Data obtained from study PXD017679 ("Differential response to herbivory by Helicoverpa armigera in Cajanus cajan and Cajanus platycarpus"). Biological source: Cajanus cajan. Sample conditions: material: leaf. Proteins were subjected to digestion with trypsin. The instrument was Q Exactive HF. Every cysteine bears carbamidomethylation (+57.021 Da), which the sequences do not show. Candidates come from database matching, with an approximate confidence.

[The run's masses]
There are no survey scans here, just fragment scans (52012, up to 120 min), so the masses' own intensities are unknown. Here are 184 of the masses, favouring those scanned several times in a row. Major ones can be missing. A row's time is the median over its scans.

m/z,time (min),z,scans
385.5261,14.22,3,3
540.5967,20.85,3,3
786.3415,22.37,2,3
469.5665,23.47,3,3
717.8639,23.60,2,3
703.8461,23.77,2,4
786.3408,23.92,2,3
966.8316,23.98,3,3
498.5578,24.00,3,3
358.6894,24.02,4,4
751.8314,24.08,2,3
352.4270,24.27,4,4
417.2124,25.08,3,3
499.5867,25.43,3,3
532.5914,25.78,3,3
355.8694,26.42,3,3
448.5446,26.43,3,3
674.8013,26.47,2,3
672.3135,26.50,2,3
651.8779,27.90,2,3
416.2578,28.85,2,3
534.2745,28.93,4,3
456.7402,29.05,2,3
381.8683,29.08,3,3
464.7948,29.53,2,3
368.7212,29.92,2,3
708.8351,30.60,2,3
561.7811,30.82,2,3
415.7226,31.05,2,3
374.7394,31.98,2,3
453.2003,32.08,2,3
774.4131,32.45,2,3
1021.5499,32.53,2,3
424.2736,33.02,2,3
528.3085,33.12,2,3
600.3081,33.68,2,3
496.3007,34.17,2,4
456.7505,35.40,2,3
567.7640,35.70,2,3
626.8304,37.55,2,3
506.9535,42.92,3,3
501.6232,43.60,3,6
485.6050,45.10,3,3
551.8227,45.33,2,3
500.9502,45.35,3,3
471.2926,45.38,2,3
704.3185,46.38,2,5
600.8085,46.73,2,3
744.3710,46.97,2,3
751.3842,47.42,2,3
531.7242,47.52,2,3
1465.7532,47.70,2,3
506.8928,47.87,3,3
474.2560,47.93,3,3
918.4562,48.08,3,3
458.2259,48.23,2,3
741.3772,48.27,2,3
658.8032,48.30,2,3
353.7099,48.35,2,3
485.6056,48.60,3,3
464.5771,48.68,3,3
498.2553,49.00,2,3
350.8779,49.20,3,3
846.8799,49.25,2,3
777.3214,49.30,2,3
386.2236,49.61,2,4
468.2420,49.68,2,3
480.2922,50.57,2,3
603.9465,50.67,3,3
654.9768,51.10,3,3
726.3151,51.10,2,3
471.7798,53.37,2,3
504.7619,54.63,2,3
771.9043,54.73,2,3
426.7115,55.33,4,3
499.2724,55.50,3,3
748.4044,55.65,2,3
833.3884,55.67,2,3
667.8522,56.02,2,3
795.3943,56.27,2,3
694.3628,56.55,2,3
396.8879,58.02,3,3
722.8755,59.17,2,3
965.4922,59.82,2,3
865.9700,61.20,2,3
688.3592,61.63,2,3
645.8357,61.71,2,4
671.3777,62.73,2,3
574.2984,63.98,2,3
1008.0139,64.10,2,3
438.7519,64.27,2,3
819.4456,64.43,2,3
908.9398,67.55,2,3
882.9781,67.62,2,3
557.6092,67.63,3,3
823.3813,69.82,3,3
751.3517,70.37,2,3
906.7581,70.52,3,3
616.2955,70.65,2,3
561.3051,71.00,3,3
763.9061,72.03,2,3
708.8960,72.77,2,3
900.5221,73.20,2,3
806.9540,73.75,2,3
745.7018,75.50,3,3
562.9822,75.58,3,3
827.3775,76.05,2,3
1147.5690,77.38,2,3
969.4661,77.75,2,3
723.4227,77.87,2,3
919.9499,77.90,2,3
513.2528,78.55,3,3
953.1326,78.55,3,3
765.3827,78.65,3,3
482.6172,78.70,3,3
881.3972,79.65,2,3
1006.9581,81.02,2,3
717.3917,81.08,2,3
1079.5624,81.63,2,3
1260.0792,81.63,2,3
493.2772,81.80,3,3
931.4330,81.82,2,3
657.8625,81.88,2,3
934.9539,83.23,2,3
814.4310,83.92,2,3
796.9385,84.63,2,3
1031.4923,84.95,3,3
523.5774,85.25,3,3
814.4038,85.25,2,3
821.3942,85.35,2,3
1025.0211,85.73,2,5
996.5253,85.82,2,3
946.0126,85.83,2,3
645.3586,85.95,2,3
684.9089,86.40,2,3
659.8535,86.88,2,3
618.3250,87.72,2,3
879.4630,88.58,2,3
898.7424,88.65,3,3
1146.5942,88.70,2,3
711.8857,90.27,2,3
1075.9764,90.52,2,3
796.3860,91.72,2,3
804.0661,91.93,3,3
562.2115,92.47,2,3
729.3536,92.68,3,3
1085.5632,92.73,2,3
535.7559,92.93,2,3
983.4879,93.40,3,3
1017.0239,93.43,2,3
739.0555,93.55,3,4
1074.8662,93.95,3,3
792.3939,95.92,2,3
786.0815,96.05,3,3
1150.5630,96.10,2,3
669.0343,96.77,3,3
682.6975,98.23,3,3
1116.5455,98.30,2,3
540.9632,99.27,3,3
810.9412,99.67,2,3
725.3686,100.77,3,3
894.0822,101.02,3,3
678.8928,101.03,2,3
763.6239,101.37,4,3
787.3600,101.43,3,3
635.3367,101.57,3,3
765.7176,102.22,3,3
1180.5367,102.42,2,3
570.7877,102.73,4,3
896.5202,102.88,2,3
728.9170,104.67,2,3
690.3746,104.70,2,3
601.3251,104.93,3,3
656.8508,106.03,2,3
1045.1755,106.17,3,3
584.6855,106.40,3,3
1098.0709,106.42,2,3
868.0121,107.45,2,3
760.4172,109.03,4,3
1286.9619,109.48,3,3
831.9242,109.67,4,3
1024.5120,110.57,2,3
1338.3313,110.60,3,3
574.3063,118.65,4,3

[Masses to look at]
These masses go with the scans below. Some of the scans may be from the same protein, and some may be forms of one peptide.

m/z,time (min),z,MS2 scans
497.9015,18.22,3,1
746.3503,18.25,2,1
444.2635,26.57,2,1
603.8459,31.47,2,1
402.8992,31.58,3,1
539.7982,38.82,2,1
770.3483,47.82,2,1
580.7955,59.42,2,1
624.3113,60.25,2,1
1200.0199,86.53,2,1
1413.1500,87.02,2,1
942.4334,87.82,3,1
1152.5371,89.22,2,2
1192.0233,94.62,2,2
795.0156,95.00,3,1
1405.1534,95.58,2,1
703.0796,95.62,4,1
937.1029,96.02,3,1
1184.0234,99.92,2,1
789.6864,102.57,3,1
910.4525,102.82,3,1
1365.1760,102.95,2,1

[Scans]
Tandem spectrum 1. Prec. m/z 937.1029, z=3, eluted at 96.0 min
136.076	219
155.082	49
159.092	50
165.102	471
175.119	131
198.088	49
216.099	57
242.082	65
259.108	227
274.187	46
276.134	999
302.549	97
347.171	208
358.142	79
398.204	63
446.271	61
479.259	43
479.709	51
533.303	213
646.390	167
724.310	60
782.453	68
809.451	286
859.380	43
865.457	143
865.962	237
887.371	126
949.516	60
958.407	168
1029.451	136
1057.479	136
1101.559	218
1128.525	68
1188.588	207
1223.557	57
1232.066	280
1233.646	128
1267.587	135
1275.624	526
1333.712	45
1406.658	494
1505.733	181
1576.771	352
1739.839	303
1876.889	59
Peaks accounted for:
- 276.134: b2
- 1275.624: y11
- 1406.658: y12
- 1576.771: y14
- 1739.839: y15
- 809.451: y7
- 1232.066: y22^2
- 259.108: b2-NH3
- 136.076: imm Y
- 1101.559: y9
- 533.303: y5
- 347.171: b3
- 1188.588: y10
- 1505.733: y13
- 646.390: y6
- 1267.587: y23^2
- 175.119: y1
- 358.142: internal PME
- 446.271: y4
- 1876.889: y16
- 1223.557: y22-NH3^2
Candidate: FQAPMEAGTHYAVMSSYEYLSTGLR
P(correct): 99%

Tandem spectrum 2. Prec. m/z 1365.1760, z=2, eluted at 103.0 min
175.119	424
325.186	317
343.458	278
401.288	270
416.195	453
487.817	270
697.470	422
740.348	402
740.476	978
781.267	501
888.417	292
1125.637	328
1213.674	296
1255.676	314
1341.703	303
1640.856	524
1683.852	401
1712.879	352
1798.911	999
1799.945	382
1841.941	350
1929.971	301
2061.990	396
Peaks accounted for: no ion series assigned
Candidate: unknown

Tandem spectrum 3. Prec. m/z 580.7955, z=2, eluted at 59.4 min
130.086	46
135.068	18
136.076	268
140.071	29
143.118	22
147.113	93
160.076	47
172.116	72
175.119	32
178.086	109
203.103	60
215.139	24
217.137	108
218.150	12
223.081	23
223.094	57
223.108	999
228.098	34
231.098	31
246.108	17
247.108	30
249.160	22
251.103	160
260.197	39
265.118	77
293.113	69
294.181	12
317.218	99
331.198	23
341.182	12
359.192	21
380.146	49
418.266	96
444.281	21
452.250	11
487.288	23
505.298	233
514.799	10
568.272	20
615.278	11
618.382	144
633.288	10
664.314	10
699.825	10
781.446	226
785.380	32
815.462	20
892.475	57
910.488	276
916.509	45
Peaks accounted for:
- 223.108: a2
- 910.488: y8
- 136.076: imm Y
- 505.298: y5
- 781.446: y7
- 251.103: b2
- 618.382: y6
- 317.218: y3
- 418.266: y4
- 147.113: y1
- 265.118: internal YE-CO
- 293.113: internal YE
- 892.475: y8-H2O
- 380.146: b3
- 130.086: y1-NH3
- 260.197: y2
- 228.098: internal STG-H2O
- 487.288: y5-H2O
- 359.192: internal LSTG
- 246.108: internal STG
Candidate: SYEYLSTGLK
P(correct): 99%

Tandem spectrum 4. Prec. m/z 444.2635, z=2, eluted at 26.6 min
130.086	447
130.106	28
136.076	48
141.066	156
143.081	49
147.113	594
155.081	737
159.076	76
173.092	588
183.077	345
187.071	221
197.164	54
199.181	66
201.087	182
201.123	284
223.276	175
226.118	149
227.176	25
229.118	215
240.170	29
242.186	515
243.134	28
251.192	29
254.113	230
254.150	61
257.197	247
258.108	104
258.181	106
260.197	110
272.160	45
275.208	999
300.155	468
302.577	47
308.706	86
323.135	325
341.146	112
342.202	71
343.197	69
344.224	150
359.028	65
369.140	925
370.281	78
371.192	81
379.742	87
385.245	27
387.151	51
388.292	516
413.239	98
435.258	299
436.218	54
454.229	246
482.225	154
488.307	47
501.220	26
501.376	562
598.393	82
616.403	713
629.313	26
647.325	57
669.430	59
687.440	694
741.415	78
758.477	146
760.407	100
Peaks accounted for:
- 275.208: y2
- 369.140: b4-H2O
- 616.403: y5
- 687.440: y6
- 147.113: y1
- 173.092: a2
- 501.376: y4
- 388.292: y3
- 242.186: internal IK
- 300.155: internal ADI
- 130.086: y1-NH3
- 183.077: b2-H2O
- 435.258: parent-H2O^2
- 201.123: internal DI-CO
- 257.197: y2-H2O
- 254.113: b3-H2O
- 187.071: internal AD
- 229.118: internal DI
- 201.087: b2
- 482.225: b5-H2O
- 344.224: y6^2
- 758.477: y7
- 258.181: y2-NH3
- 258.108: internal AAD
- 413.239: internal ADII
- 379.742: y7^2
- 308.706: y5^2
- 598.393: y5-H2O
- 371.192: internal AADI
- 370.281: y3-H2O
- 741.415: b7
- 159.076: internal AD-CO
- 342.202: internal DII
- 199.181: internal II-CO
- 669.430: y6-H2O
- 387.151: b4
- 143.081: internal AA
- 251.192: y4^2
- 227.176: internal II
Candidate: EAADIIKK
P(correct): 99%

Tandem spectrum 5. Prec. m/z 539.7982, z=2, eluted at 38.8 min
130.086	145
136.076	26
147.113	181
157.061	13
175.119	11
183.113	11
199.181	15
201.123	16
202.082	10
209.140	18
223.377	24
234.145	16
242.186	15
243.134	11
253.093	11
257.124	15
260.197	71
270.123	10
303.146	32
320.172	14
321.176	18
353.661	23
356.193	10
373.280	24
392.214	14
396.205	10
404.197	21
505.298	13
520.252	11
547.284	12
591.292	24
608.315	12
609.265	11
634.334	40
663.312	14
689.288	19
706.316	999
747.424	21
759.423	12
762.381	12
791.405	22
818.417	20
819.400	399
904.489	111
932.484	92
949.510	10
Peaks accounted for:
- 706.316: b6
- 819.400: b7
- 147.113: y1
- 130.086: y1-NH3
- 904.489: a8
- 932.484: b8
- 260.197: y2
- 303.146: b2-NH3
- 136.076: imm Y
- 591.292: b5
- 373.280: y3
- 353.661: b6^2
- 791.405: a7
- 689.288: b6-NH3
- 242.186: y2-H2O
- 320.172: b2
- 759.423: y7
- 520.252: b4
Candidate: YREAADIIK
P(correct): 99%

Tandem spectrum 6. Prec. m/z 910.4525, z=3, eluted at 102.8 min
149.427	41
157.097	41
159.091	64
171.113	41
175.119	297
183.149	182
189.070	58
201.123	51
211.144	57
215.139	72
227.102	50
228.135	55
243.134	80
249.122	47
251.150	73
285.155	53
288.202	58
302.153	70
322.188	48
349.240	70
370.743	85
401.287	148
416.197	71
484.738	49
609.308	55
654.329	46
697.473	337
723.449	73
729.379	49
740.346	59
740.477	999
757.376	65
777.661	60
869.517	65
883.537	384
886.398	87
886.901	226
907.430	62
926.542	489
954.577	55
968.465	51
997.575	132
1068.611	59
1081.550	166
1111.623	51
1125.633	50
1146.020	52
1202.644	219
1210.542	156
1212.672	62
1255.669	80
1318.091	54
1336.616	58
Peaks accounted for:
- 740.477: y6
- 926.542: y8
- 175.119: y1
- 183.149: internal PI-CO
- 401.287: y3
- 997.575: y9
- 370.743: y6^2
- 1255.669: y12
- 243.134: internal EL
- 723.449: y6-NH3
- 215.139: internal EL-CO
- 416.197: b4
- 302.153: b3
- 757.376: b7
- 869.517: y7
- 740.346: b7-NH3
- 288.202: y2
- 189.070: b2
- 211.144: internal PI
- 228.135: internal IN
- 609.308: b6-NH3
- 285.155: internal GIN
- 1111.623: y10
- 227.102: internal EP
- 729.379: a7
- 171.113: internal GI
Candidate: MGINPIMMSAGELESGNAGEPAK[Carbamyl]LIR
P(correct): 90%

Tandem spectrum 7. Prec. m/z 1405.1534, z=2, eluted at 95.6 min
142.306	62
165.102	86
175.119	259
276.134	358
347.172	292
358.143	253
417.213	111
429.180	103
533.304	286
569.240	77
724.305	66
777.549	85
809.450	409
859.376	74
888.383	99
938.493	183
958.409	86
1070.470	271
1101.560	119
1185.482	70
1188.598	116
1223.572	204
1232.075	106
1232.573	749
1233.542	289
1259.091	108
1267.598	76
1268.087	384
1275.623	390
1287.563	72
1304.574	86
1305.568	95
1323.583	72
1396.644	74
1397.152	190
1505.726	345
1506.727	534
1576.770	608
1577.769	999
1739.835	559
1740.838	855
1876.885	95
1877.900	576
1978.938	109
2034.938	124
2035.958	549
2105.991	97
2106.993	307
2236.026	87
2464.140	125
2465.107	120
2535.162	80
The same neutral mass as scan 1, in a different charge state and at about the same time. The peaks in common include that scan's y10, y11, y13, y14, y15, y16, y22^2 and y23^2.
Peaks accounted for:
- 1577.769: y14 isotope
- 1740.838: y15 isotope
- 1576.770: y14
- 1739.835: y15
- 1506.727: y13 isotope
- 809.450: y7
- 1275.623: y11
- 276.134: b2
- 1505.726: y13
- 347.172: b3
- 1233.542: b11
- 533.304: y5
- 1070.470: b10
- 175.119: y1
- 358.143: internal PME
- 1223.572: y22-NH3^2
- 1397.152: parent-NH3^2 isotope
- 938.493: y8
- 2034.938: y18
- 2465.107: b22
- 1101.560: y9
- 1188.598: y10
- 1259.091: y23-NH3^2
- 1232.075: y22^2
- 429.180: internal APME
- 2105.991: y19
- 1305.568: b12 isotope
- 1876.885: y16
- 1304.574: b12
- 1267.598: y23^2
- 1396.644: parent-NH3^2
- 1287.563: b12-NH3
Candidate: FQAPMEAGTHYAVMSSYEYLSTGLR
P(correct): 99%

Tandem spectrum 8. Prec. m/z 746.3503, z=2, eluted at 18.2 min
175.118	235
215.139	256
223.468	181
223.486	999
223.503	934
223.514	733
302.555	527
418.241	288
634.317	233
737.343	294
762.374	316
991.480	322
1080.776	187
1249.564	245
Peaks accounted for:
- 991.480: y8
- 762.374: y6
- 737.343: parent-H2O^2
- 418.241: y3
- 215.139: a2
- 1249.564: y10
- 175.118: y1
- 634.317: y5
Candidate: EIEETQQTDKDR
P(correct): 99%

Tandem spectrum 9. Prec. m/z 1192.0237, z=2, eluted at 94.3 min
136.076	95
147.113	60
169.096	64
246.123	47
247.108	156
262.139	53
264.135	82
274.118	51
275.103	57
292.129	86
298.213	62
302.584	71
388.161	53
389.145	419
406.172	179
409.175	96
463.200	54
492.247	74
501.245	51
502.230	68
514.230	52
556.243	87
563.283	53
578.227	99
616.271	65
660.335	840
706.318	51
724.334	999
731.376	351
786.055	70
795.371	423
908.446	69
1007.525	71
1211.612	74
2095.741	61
Peaks accounted for:
- 724.334: y6
- 660.335: y6-CH4SO
- 795.371: y7
- 389.145: b3-NH3
- 731.376: y7-CH4SO
- 406.172: b3
- 578.227: internal PAFM[Oxidation]D
- 409.175: y3
- 136.076: imm Y
- 556.243: y4
- 292.129: b2
- 264.135: a2
- 492.247: y4-CH4SO
- 1211.612: y11-CH4SO
- 908.446: y8
- 502.230: b4-NH3
- 616.271: b5-H2O
- 169.096: internal AP
- 147.113: y1
- 275.103: b2-NH3
- 463.200: internal PAFM[Oxidation]
- 262.139: y2
- 563.283: y5-CH4SO
- 388.161: b3-H2O
- 501.245: b4-H2O
- 274.118: b2-H2O
- 706.318: y6-H2O
Candidate: QYNLDNNMDGFYIAPAFM[Oxidation]DK
P(correct): 90%

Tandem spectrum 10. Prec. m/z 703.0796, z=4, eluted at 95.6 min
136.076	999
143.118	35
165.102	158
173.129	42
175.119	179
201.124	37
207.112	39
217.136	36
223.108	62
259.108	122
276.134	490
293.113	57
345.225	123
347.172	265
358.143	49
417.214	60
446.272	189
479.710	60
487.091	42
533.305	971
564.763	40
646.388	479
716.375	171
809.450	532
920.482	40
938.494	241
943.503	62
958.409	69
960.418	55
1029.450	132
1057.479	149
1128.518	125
Same neutral mass as scan 1, in a different charge state and at about the same time. Shared peaks include scan 1's b2, b3, y1, y4, y5, y6 and y7.
Peaks accounted for:
- 136.076: imm Y
- 533.305: y5
- 809.450: y7
- 276.134: b2
- 646.388: y6
- 347.172: b3
- 938.494: y8
- 446.272: y4
- 175.119: y1
- 345.225: y3
- 259.108: b2-NH3
- 293.113: internal YE
- 358.143: internal PME
- 173.129: internal LS-CO
- 920.482: y8-H2O
- 201.124: internal LS
Candidate: FQAPMEAGTHYAVMSSYEYLSTGLR
P(correct): 90%

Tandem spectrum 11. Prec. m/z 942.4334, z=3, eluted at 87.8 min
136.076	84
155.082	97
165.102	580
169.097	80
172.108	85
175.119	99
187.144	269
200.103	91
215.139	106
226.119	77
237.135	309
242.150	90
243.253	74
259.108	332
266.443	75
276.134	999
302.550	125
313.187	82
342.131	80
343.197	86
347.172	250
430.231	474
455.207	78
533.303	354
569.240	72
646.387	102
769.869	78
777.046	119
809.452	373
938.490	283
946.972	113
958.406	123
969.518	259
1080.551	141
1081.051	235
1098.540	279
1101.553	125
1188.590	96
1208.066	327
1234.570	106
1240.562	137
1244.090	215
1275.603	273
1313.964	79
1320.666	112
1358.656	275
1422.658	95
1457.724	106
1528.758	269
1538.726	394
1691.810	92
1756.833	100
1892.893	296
Compared with scan 7, the neutral mass is about 15.99 Da heavier. Recurring here: that scan's b2, b3, y1, y5, y7, y8, y9 and y10. Moved by the same mass: that scan's y16 to 1892.893.
Peaks accounted for:
- 276.134: b2
- 809.452: y7
- 533.303: y5
- 259.108: b2-NH3
- 1892.893: y16
- 938.490: y8
- 1358.656: y12-CH4SO
- 1528.758: y14-CH4SO
- 347.172: b3
- 1101.553: y9
- 1457.724: y13-CH4SO
- 646.387: y6
- 175.119: y1
- 1188.590: y10
- 1422.658: y12
- 136.076: imm Y
Candidate: FQAPMEAGTHYAVM[Oxidation]SSYEYLSTGLR
P(correct): 95%

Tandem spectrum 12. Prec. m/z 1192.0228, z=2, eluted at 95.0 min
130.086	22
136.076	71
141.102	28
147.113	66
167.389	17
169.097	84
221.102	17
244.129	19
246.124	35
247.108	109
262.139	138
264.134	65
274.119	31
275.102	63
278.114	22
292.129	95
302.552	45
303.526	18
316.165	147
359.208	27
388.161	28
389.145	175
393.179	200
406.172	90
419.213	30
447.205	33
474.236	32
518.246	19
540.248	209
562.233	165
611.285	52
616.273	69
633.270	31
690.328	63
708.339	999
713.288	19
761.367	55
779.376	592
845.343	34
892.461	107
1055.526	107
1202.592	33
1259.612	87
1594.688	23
The same precursor as scan 9. A modification may sit on another residue here, which would move the fragments between the two sites. Shared peaks include that scan's b2, b3, y1 and y2.
Peaks accounted for:
- 708.339: y6
- 779.376: y7
- 540.248: y4
- 393.179: y3
- 389.145: b3-NH3
- 562.233: internal PAFMD
- 316.165: internal PAF
- 262.139: y2
- 892.461: y8
- 1055.526: y9
- 292.129: b2
- 406.172: b3
- 1259.612: y11
- 169.097: internal AP
- 136.076: imm Y
- 616.273: b5-H2O
- 147.113: y1
- 264.134: a2
- 690.328: y6-H2O
- 275.102: b2-NH3
- 761.367: y7-H2O
- 611.285: y5
- 845.343: b7-NH3
- 447.205: internal PAFM
- 1202.592: y10
- 274.119: b2-H2O
- 141.102: internal AP-CO
- 388.161: b3-H2O
- 278.114: internal YN
- 130.086: y1-NH3
- 244.129: y2-H2O
Candidate: QYNLDNNM[Oxidation]DGFYIAPAFMDK
P(correct): 99%

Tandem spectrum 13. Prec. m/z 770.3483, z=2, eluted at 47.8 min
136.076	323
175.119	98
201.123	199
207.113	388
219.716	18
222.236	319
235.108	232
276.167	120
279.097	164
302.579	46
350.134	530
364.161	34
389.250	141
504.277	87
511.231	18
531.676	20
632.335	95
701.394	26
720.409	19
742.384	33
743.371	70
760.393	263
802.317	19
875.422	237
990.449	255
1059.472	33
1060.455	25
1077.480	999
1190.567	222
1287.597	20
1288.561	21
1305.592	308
Peaks accounted for:
- 1077.480: y9
- 350.134: b3
- 207.113: a2
- 136.076: imm Y
- 1305.592: y11
- 760.393: y6
- 990.449: y8
- 875.422: y7
- 235.108: b2
- 1190.567: y10
- 201.123: internal IS
- 279.097: internal YD
- 389.250: y3
- 276.167: y2
- 175.119: y1
- 632.335: y5
- 504.277: y4
- 743.371: y6-NH3
- 742.384: y6-H2O
- 1059.472: y9-H2O
- 1060.455: y9-NH3
- 1288.561: y11-NH3
Candidate: AYDISDDQQDITR
P(correct): 99%

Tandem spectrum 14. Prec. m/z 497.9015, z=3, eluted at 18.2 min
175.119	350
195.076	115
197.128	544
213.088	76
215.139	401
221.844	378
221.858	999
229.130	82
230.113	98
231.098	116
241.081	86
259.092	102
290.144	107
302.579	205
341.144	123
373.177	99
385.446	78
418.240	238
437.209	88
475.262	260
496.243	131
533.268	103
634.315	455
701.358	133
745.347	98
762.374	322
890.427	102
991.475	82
Same neutral mass as scan 8, at another charge and at about the same time. Recurring here: scan 8's y1, y3, y5, y6 and y8.
Peaks accounted for:
- 634.315: y5
- 215.139: a2
- 175.119: y1
- 762.374: y6
- 418.240: y3
- 496.243: y8^2
- 231.098: internal ET
- 290.144: y2
- 533.268: y4
- 259.092: internal EE
- 890.427: y7
- 373.177: y6-NH3^2
- 230.113: internal TQ
- 745.347: y6-NH3
- 437.209: y7-NH3^2
- 241.081: internal EE-H2O
- 991.475: y8
- 213.088: internal ET-H2O
Candidate: EIEETQQTDKDR
P(correct): 98%

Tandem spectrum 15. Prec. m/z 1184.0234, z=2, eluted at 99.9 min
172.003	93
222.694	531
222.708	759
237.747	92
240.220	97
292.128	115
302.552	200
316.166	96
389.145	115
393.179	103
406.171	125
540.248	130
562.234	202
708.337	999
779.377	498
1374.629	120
Relative to scan 12, this peptide measures about 16.00 Da lighter. The peaks in common include scan 12's b2, b3, y3, y4, y6 and y7.
Peaks accounted for:
- 708.337: y6
- 779.377: y7
- 562.234: internal PAFMD
- 540.248: y4
- 406.171: b3
- 1374.629: y12
- 292.128: b2
- 389.145: b3-NH3
- 393.179: y3
- 316.166: internal PAF
Candidate: QYNLDNNMDGFYIAPAFMDK
P(correct): 90%

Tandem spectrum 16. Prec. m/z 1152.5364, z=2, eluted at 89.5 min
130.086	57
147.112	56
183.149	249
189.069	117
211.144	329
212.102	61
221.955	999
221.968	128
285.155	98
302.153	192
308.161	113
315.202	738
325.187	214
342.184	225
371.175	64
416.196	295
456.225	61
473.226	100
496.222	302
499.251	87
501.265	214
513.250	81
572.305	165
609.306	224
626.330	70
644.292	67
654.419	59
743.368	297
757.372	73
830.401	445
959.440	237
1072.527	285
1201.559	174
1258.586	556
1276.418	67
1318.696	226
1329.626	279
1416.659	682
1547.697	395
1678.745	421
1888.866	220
Against scan 6, this peptide measures about 425.28 Da lighter. Recurring here: that scan's b2, b3, b4 and b7. Shifted by that mass: that scan's y6 to 315.202 (y3 here), y8 to 501.265 (y5 here), y9 to 572.305 (y6 here), y12 to 830.401 (y9 here).
Peaks accounted for:
- 315.202: y3
- 1416.659: y15
- 1258.586: y13
- 830.401: y9
- 1678.745: y17
- 1547.697: y16
- 211.144: internal PI
- 496.222: b5-NH3
- 743.368: y8
- 416.196: b4
- 1072.527: y11
- 1329.626: y14
- 183.149: internal PI-CO
- 959.440: y10
- 342.184: internal PIM
- 609.306: b6-NH3
- 1888.866: y19
- 501.265: y5
- 325.187: internal INP
- 302.153: b3
- 1201.559: y12
- 572.305: y6
- 189.069: b2
- 473.226: internal PIMM
- 285.155: internal GIN
- 513.250: b5
- 757.372: b7
- 626.330: b6
- 456.225: internal NPIM
- 212.102: internal NP
- 130.086: y1-NH3
- 147.112: y1
Candidate: MGINPIMMSAGELESGNAGEPAK
P(correct): 99%

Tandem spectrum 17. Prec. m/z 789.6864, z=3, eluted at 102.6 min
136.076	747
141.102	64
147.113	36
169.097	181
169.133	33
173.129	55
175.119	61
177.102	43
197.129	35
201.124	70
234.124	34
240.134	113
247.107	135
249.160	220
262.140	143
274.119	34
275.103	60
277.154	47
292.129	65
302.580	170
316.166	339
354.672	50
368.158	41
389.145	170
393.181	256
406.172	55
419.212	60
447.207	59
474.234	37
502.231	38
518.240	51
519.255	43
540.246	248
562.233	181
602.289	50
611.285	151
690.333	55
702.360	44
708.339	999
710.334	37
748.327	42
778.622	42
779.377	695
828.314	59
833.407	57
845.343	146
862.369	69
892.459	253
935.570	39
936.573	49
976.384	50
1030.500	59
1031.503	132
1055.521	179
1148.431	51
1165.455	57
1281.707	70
The same neutral mass as scan 15, in a different charge state, but 3 min later. The peaks in common include that scan's b2, b3, y3, y4, y6 and y7.
Peaks accounted for:
- 708.339: y6
- 136.076: imm Y
- 779.377: y7
- 316.166: internal PAF
- 393.181: y3
- 892.459: y8
- 540.246: y4
- 249.160: internal YI-CO
- 169.097: internal AP
- 562.233: internal PAFMD
- 1055.521: y9
- 389.145: b3-NH3
- 611.285: y5
- 845.343: b7-NH3
- 262.140: y2
- 240.134: internal APA
- 862.369: b7
- 292.129: b2
- 141.102: internal AP-CO
- 275.103: b2-NH3
- 447.207: internal PAFM
- 1165.455: b10
- 690.333: y6-H2O
- 406.172: b3
- 1148.431: b10-NH3
- 976.384: b8-NH3
- 354.672: y6^2
- 277.154: internal YI
- 519.255: b4
- 748.327: b6
- 368.158: internal GFY
- 502.231: b4-NH3
- 147.113: y1
- 274.119: b2-H2O
Candidate: QYNLDNNMDGFYIAPAFMDK
P(correct): 99%

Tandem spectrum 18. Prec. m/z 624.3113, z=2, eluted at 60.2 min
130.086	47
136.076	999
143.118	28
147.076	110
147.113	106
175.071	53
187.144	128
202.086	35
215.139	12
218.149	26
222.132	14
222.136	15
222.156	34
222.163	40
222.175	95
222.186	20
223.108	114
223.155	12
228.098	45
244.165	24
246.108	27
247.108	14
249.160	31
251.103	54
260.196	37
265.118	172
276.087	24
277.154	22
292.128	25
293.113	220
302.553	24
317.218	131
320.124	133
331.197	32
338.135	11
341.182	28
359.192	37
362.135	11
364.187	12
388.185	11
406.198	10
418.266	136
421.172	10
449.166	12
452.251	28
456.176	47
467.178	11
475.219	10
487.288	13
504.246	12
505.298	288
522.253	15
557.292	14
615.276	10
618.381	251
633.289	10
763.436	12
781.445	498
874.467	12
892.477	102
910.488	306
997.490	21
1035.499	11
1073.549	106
Compared with scan 3, the neutral mass is about 87.03 Da heavier. Shared peaks include scan 3's y1, y2, y3, y4, y5, y6, y7 and y8. Moved by the same mass: that scan's b2 to 338.135 (b3 here), b3 to 467.178 (b4 here).
Peaks accounted for:
- 136.076: imm Y
- 781.445: y7
- 910.488: y8
- 505.298: y5
- 618.381: y6
- 293.113: internal YE
- 265.118: internal YE-CO
- 418.266: y4
- 320.124: b3-H2O
- 317.218: y3
- 223.108: internal SY-CO
- 147.076: a2
- 1073.549: y9
- 147.113: y1
- 892.477: y8-H2O
- 251.103: internal SY
- 175.071: b2
- 130.086: y1-NH3
- 456.176: internal YEY
- 228.098: internal STG-H2O
- 260.196: y2
- 359.192: internal LSTG
- 249.160: internal YL-CO
- 246.108: internal STG
- 277.154: internal YL
- 487.288: y5-H2O
- 364.187: internal YLS
- 763.436: y7-H2O
- 449.166: b4-H2O
- 467.178: b4
- 388.185: internal EYL-H2O
- 338.135: b3
- 406.198: internal EYL
Candidate: SSYEYLSTGLK
P(correct): 99%

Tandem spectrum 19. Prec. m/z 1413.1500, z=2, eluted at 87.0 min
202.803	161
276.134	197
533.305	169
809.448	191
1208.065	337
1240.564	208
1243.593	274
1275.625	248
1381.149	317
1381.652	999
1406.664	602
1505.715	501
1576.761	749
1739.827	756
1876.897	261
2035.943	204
Same neutral mass as scan 11, at another charge. A modification may sit on another residue here, which would move the fragments between the two sites. Recurring here: that scan's b2, y5 and y7.
Peaks accounted for:
- 1381.652: parent-CH4SO^2 isotope
- 1739.827: y15
- 1576.761: y14
- 1406.664: y12
- 1505.715: y13
- 1381.149: parent-CH4SO^2
- 1876.897: y16
- 1275.625: y11
- 276.134: b2
- 809.448: y7
- 533.305: y5
Candidate: FQAPM[Oxidation]EAGTHYAVMSSYEYLSTGLR
P(correct): 90%

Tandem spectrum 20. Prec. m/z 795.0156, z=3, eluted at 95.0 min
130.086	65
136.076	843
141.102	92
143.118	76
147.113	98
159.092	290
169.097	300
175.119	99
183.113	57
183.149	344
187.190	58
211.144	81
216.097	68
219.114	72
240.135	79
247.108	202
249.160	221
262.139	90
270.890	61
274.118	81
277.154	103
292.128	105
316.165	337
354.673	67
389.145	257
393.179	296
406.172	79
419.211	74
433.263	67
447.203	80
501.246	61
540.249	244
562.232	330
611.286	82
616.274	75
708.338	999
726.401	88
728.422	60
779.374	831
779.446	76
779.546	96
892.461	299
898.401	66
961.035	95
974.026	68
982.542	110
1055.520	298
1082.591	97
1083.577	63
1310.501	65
The same neutral mass as scan 12, in a different charge state and at about the same time. The peaks in common include that scan's y2, y3, y4, y5, y6, y7, y8 and y9.
Peaks accounted for:
- 708.338: y6
- 136.076: imm Y
- 779.374: y7
- 316.165: internal PAF
- 562.232: internal PAFMD
- 169.097: internal AP
- 892.461: y8
- 1055.520: y9
- 393.179: y3
- 389.145: b3-NH3
- 540.249: y4
- 249.160: internal YI-CO
- 292.128: b2
- 277.154: internal YI
- 147.113: y1
- 141.102: internal AP-CO
- 262.139: y2
- 611.286: y5
- 274.118: b2-H2O
- 447.203: internal PAFM
- 406.172: b3
- 240.135: internal APA
- 616.274: b5-H2O
- 219.114: internal AF
- 354.673: y6^2
- 130.086: y1-NH3
- 1310.501: b11-H2O
- 501.246: b4-H2O
Candidate: QYNLDNNM[Oxidation]DGFYIAPAFMDK
P(correct): 99%

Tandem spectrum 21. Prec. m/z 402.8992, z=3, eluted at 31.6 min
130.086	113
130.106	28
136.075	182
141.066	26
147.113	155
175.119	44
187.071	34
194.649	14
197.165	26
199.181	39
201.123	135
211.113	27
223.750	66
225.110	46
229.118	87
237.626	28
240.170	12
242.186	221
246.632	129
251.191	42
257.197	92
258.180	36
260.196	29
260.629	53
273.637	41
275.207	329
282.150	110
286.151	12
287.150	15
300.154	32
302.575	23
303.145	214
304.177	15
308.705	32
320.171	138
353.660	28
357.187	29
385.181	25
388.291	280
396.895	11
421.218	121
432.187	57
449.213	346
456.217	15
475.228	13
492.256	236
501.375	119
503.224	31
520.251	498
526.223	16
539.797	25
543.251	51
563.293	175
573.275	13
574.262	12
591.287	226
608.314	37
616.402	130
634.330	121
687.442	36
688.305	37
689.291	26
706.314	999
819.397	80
Against scan 5, the neutral mass is about 128.09 Da heavier. Shared peaks include that scan's b2, b4, b5, b6, b6^2, b7 and y1. Shifted by that mass: scan 5's y2 to 388.291 (y3 here), y3 to 501.375 (y4 here).
Peaks accounted for:
- 706.314: b6
- 520.251: b4
- 449.213: b3
- 275.207: y2
- 388.291: y3
- 492.256: a4
- 591.287: b5
- 242.186: internal IK
- 303.145: b2-NH3
- 136.075: imm Y
- 563.293: a5
- 147.113: y1
- 320.171: b2
- 201.123: internal DI-CO
- 616.402: y5
- 421.218: a3
- 501.375: y4
- 130.086: y1-NH3
- 257.197: y2-H2O
- 229.118: internal DI
- 819.397: b7
- 432.187: b3-NH3
- 260.629: b4^2
- 225.110: b3^2
- 251.191: y4^2
- 688.305: b6-H2O
- 687.442: y6
- 258.180: y2-NH3
- 187.071: internal AD
- 308.705: y5^2
- 300.154: internal ADI
- 503.224: b4-NH3
- 357.187: internal REA
- 353.660: b6^2
- 689.291: b6-NH3
- 194.649: y3^2
- 573.275: b5-H2O
- 574.262: b5-NH3
- 286.151: internal RE
- 396.895: parent-H2O^3
Candidate: YREAADIIKK
P(correct): 99%

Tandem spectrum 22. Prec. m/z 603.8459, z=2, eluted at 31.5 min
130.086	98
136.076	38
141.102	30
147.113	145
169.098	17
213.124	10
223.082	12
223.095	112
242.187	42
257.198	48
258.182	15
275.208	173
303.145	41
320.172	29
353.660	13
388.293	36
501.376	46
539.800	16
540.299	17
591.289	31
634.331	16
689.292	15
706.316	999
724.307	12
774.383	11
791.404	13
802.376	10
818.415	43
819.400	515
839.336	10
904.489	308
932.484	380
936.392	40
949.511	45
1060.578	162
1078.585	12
Same neutral mass as scan 21, at another charge and at about the same time. Shared peaks include scan 21's b5, b6, b6^2, b7, y1, y2, y3 and y4.
Peaks accounted for:
- 706.316: b6
- 819.400: b7
- 932.484: b8
- 904.489: a8
- 275.208: y2
- 1060.578: b9
- 147.113: y1
- 130.086: y1-NH3
- 257.198: y2-H2O
- 501.376: y4
- 242.187: internal IK
- 303.145: b2-NH3
- 136.076: imm Y
- 388.293: y3
- 591.289: b5
- 320.172: b2
- 258.182: y2-NH3
- 689.292: b6-NH3
- 791.404: a7
- 353.660: b6^2
- 802.376: b7-NH3
Candidate: YREAADIIKK
P(correct): 99%

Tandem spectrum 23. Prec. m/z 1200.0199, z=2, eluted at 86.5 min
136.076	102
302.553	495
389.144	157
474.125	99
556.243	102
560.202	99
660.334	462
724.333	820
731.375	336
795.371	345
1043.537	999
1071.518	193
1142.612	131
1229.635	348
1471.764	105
Compared with scan 9, this peptide measures about 15.99 Da heavier. Recurring here: that scan's y4, y6 and y7.
Peaks accounted for:
- 724.333: y6
- 660.334: y6-CH4SO
- 795.371: y7
- 731.375: y7-CH4SO
- 1071.518: y9
- 389.144: b3-NH3
- 136.076: imm Y
- 556.243: y4
Candidate: QYNLDNNM[Oxidation]DGFYIAPAFM[Oxidation]DK
P(correct): 60%

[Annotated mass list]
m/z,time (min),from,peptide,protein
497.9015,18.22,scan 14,EIEETQQTDKDR,"Ribulose bisphosphate carboxylase/oxygenase activase, chloroplastic (A0A151S137)"
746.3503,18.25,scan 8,EIEETQQTDKDR,"Ribulose bisphosphate carboxylase/oxygenase activase, chloroplastic (A0A151S137)"
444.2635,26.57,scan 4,EAADIIKK,"Ribulose bisphosphate carboxylase/oxygenase activase, chloroplastic (A0A151S137)"
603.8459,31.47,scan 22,YREAADIIKK,"Ribulose bisphosphate carboxylase/oxygenase activase, chloroplastic (A0A151S137)"
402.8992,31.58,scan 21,YREAADIIKK,"Ribulose bisphosphate carboxylase/oxygenase activase, chloroplastic (A0A151S137)"
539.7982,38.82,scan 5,YREAADIIK,"Ribulose bisphosphate carboxylase/oxygenase activase, chloroplastic (A0A151S137)"
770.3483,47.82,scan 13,AYDISDDQQDITR,"Ribulose bisphosphate carboxylase/oxygenase activase, chloroplastic (A0A151S137)"
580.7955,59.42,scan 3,SYEYLSTGLK,"Ribulose bisphosphate carboxylase/oxygenase activase, chloroplastic (A0A151S137)"
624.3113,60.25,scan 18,SSYEYLSTGLK,"Ribulose bisphosphate carboxylase/oxygenase activase, chloroplastic (A0A151S137)"
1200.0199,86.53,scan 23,QYNLDNNM[Oxidation]DGFYIAPAFM[Oxidation]DK (uncertain),"Ribulose bisphosphate carboxylase/oxygenase activase, chloroplastic (A0A151S137), if the peptide is right"
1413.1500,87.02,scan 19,FQAPM[Oxidation]EAGTHYAVMSSYEYLSTGLR,"a variant or close relative of Ribulose bisphosphate carboxylase/oxygenase activase, chloroplastic (A0A151S137)"
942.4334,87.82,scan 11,FQAPMEAGTHYAVM[Oxidation]SSYEYLSTGLR,"a variant or close relative of Ribulose bisphosphate carboxylase/oxygenase activase, chloroplastic (A0A151S137)"
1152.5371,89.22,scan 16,MGINPIMMSAGELESGNAGEPAK,"a variant or close relative of Ribulose bisphosphate carboxylase/oxygenase activase, chloroplastic (A0A151S137)"
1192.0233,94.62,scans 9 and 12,QYNLDNNM[Oxidation]DGFYIAPAFMDK,"Ribulose bisphosphate carboxylase/oxygenase activase, chloroplastic (A0A151S137)"
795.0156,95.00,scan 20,QYNLDNNM[Oxidation]DGFYIAPAFMDK,"Ribulose bisphosphate carboxylase/oxygenase activase, chloroplastic (A0A151S137)"
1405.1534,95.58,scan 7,FQAPMEAGTHYAVMSSYEYLSTGLR,"a variant or close relative of Ribulose bisphosphate carboxylase/oxygenase activase, chloroplastic (A0A151S137)"
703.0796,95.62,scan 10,FQAPMEAGTHYAVMSSYEYLSTGLR,"a variant or close relative of Ribulose bisphosphate carboxylase/oxygenase activase, chloroplastic (A0A151S137)"
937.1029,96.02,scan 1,FQAPMEAGTHYAVMSSYEYLSTGLR,"a variant or close relative of Ribulose bisphosphate carboxylase/oxygenase activase, chloroplastic (A0A151S137)"
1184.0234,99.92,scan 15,QYNLDNNMDGFYIAPAFMDK,"Ribulose bisphosphate carboxylase/oxygenase activase, chloroplastic (A0A151S137)"
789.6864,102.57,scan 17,QYNLDNNMDGFYIAPAFMDK,"Ribulose bisphosphate carboxylase/oxygenase activase, chloroplastic (A0A151S137)"
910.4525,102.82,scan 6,MGINPIMMSAGELESGNAGEPAK[Carbamyl]LIR,"a variant or close relative of Ribulose bisphosphate carboxylase/oxygenase activase, chloroplastic (A0A151S137)"
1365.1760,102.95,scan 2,no label,-

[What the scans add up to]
- Scans 1, 3, 4, 5, 6, 7, 8, 9, 10, 11, 12, 13, 14, 15, 16, 17, 18, 19, 20, 21 and 22: 11 peptides of Ribulose bisphosphate carboxylase/oxygenase activase, chloroplastic (KK1_029791, A0A151S137) or of its close relatives. Scan 23 may belong here too.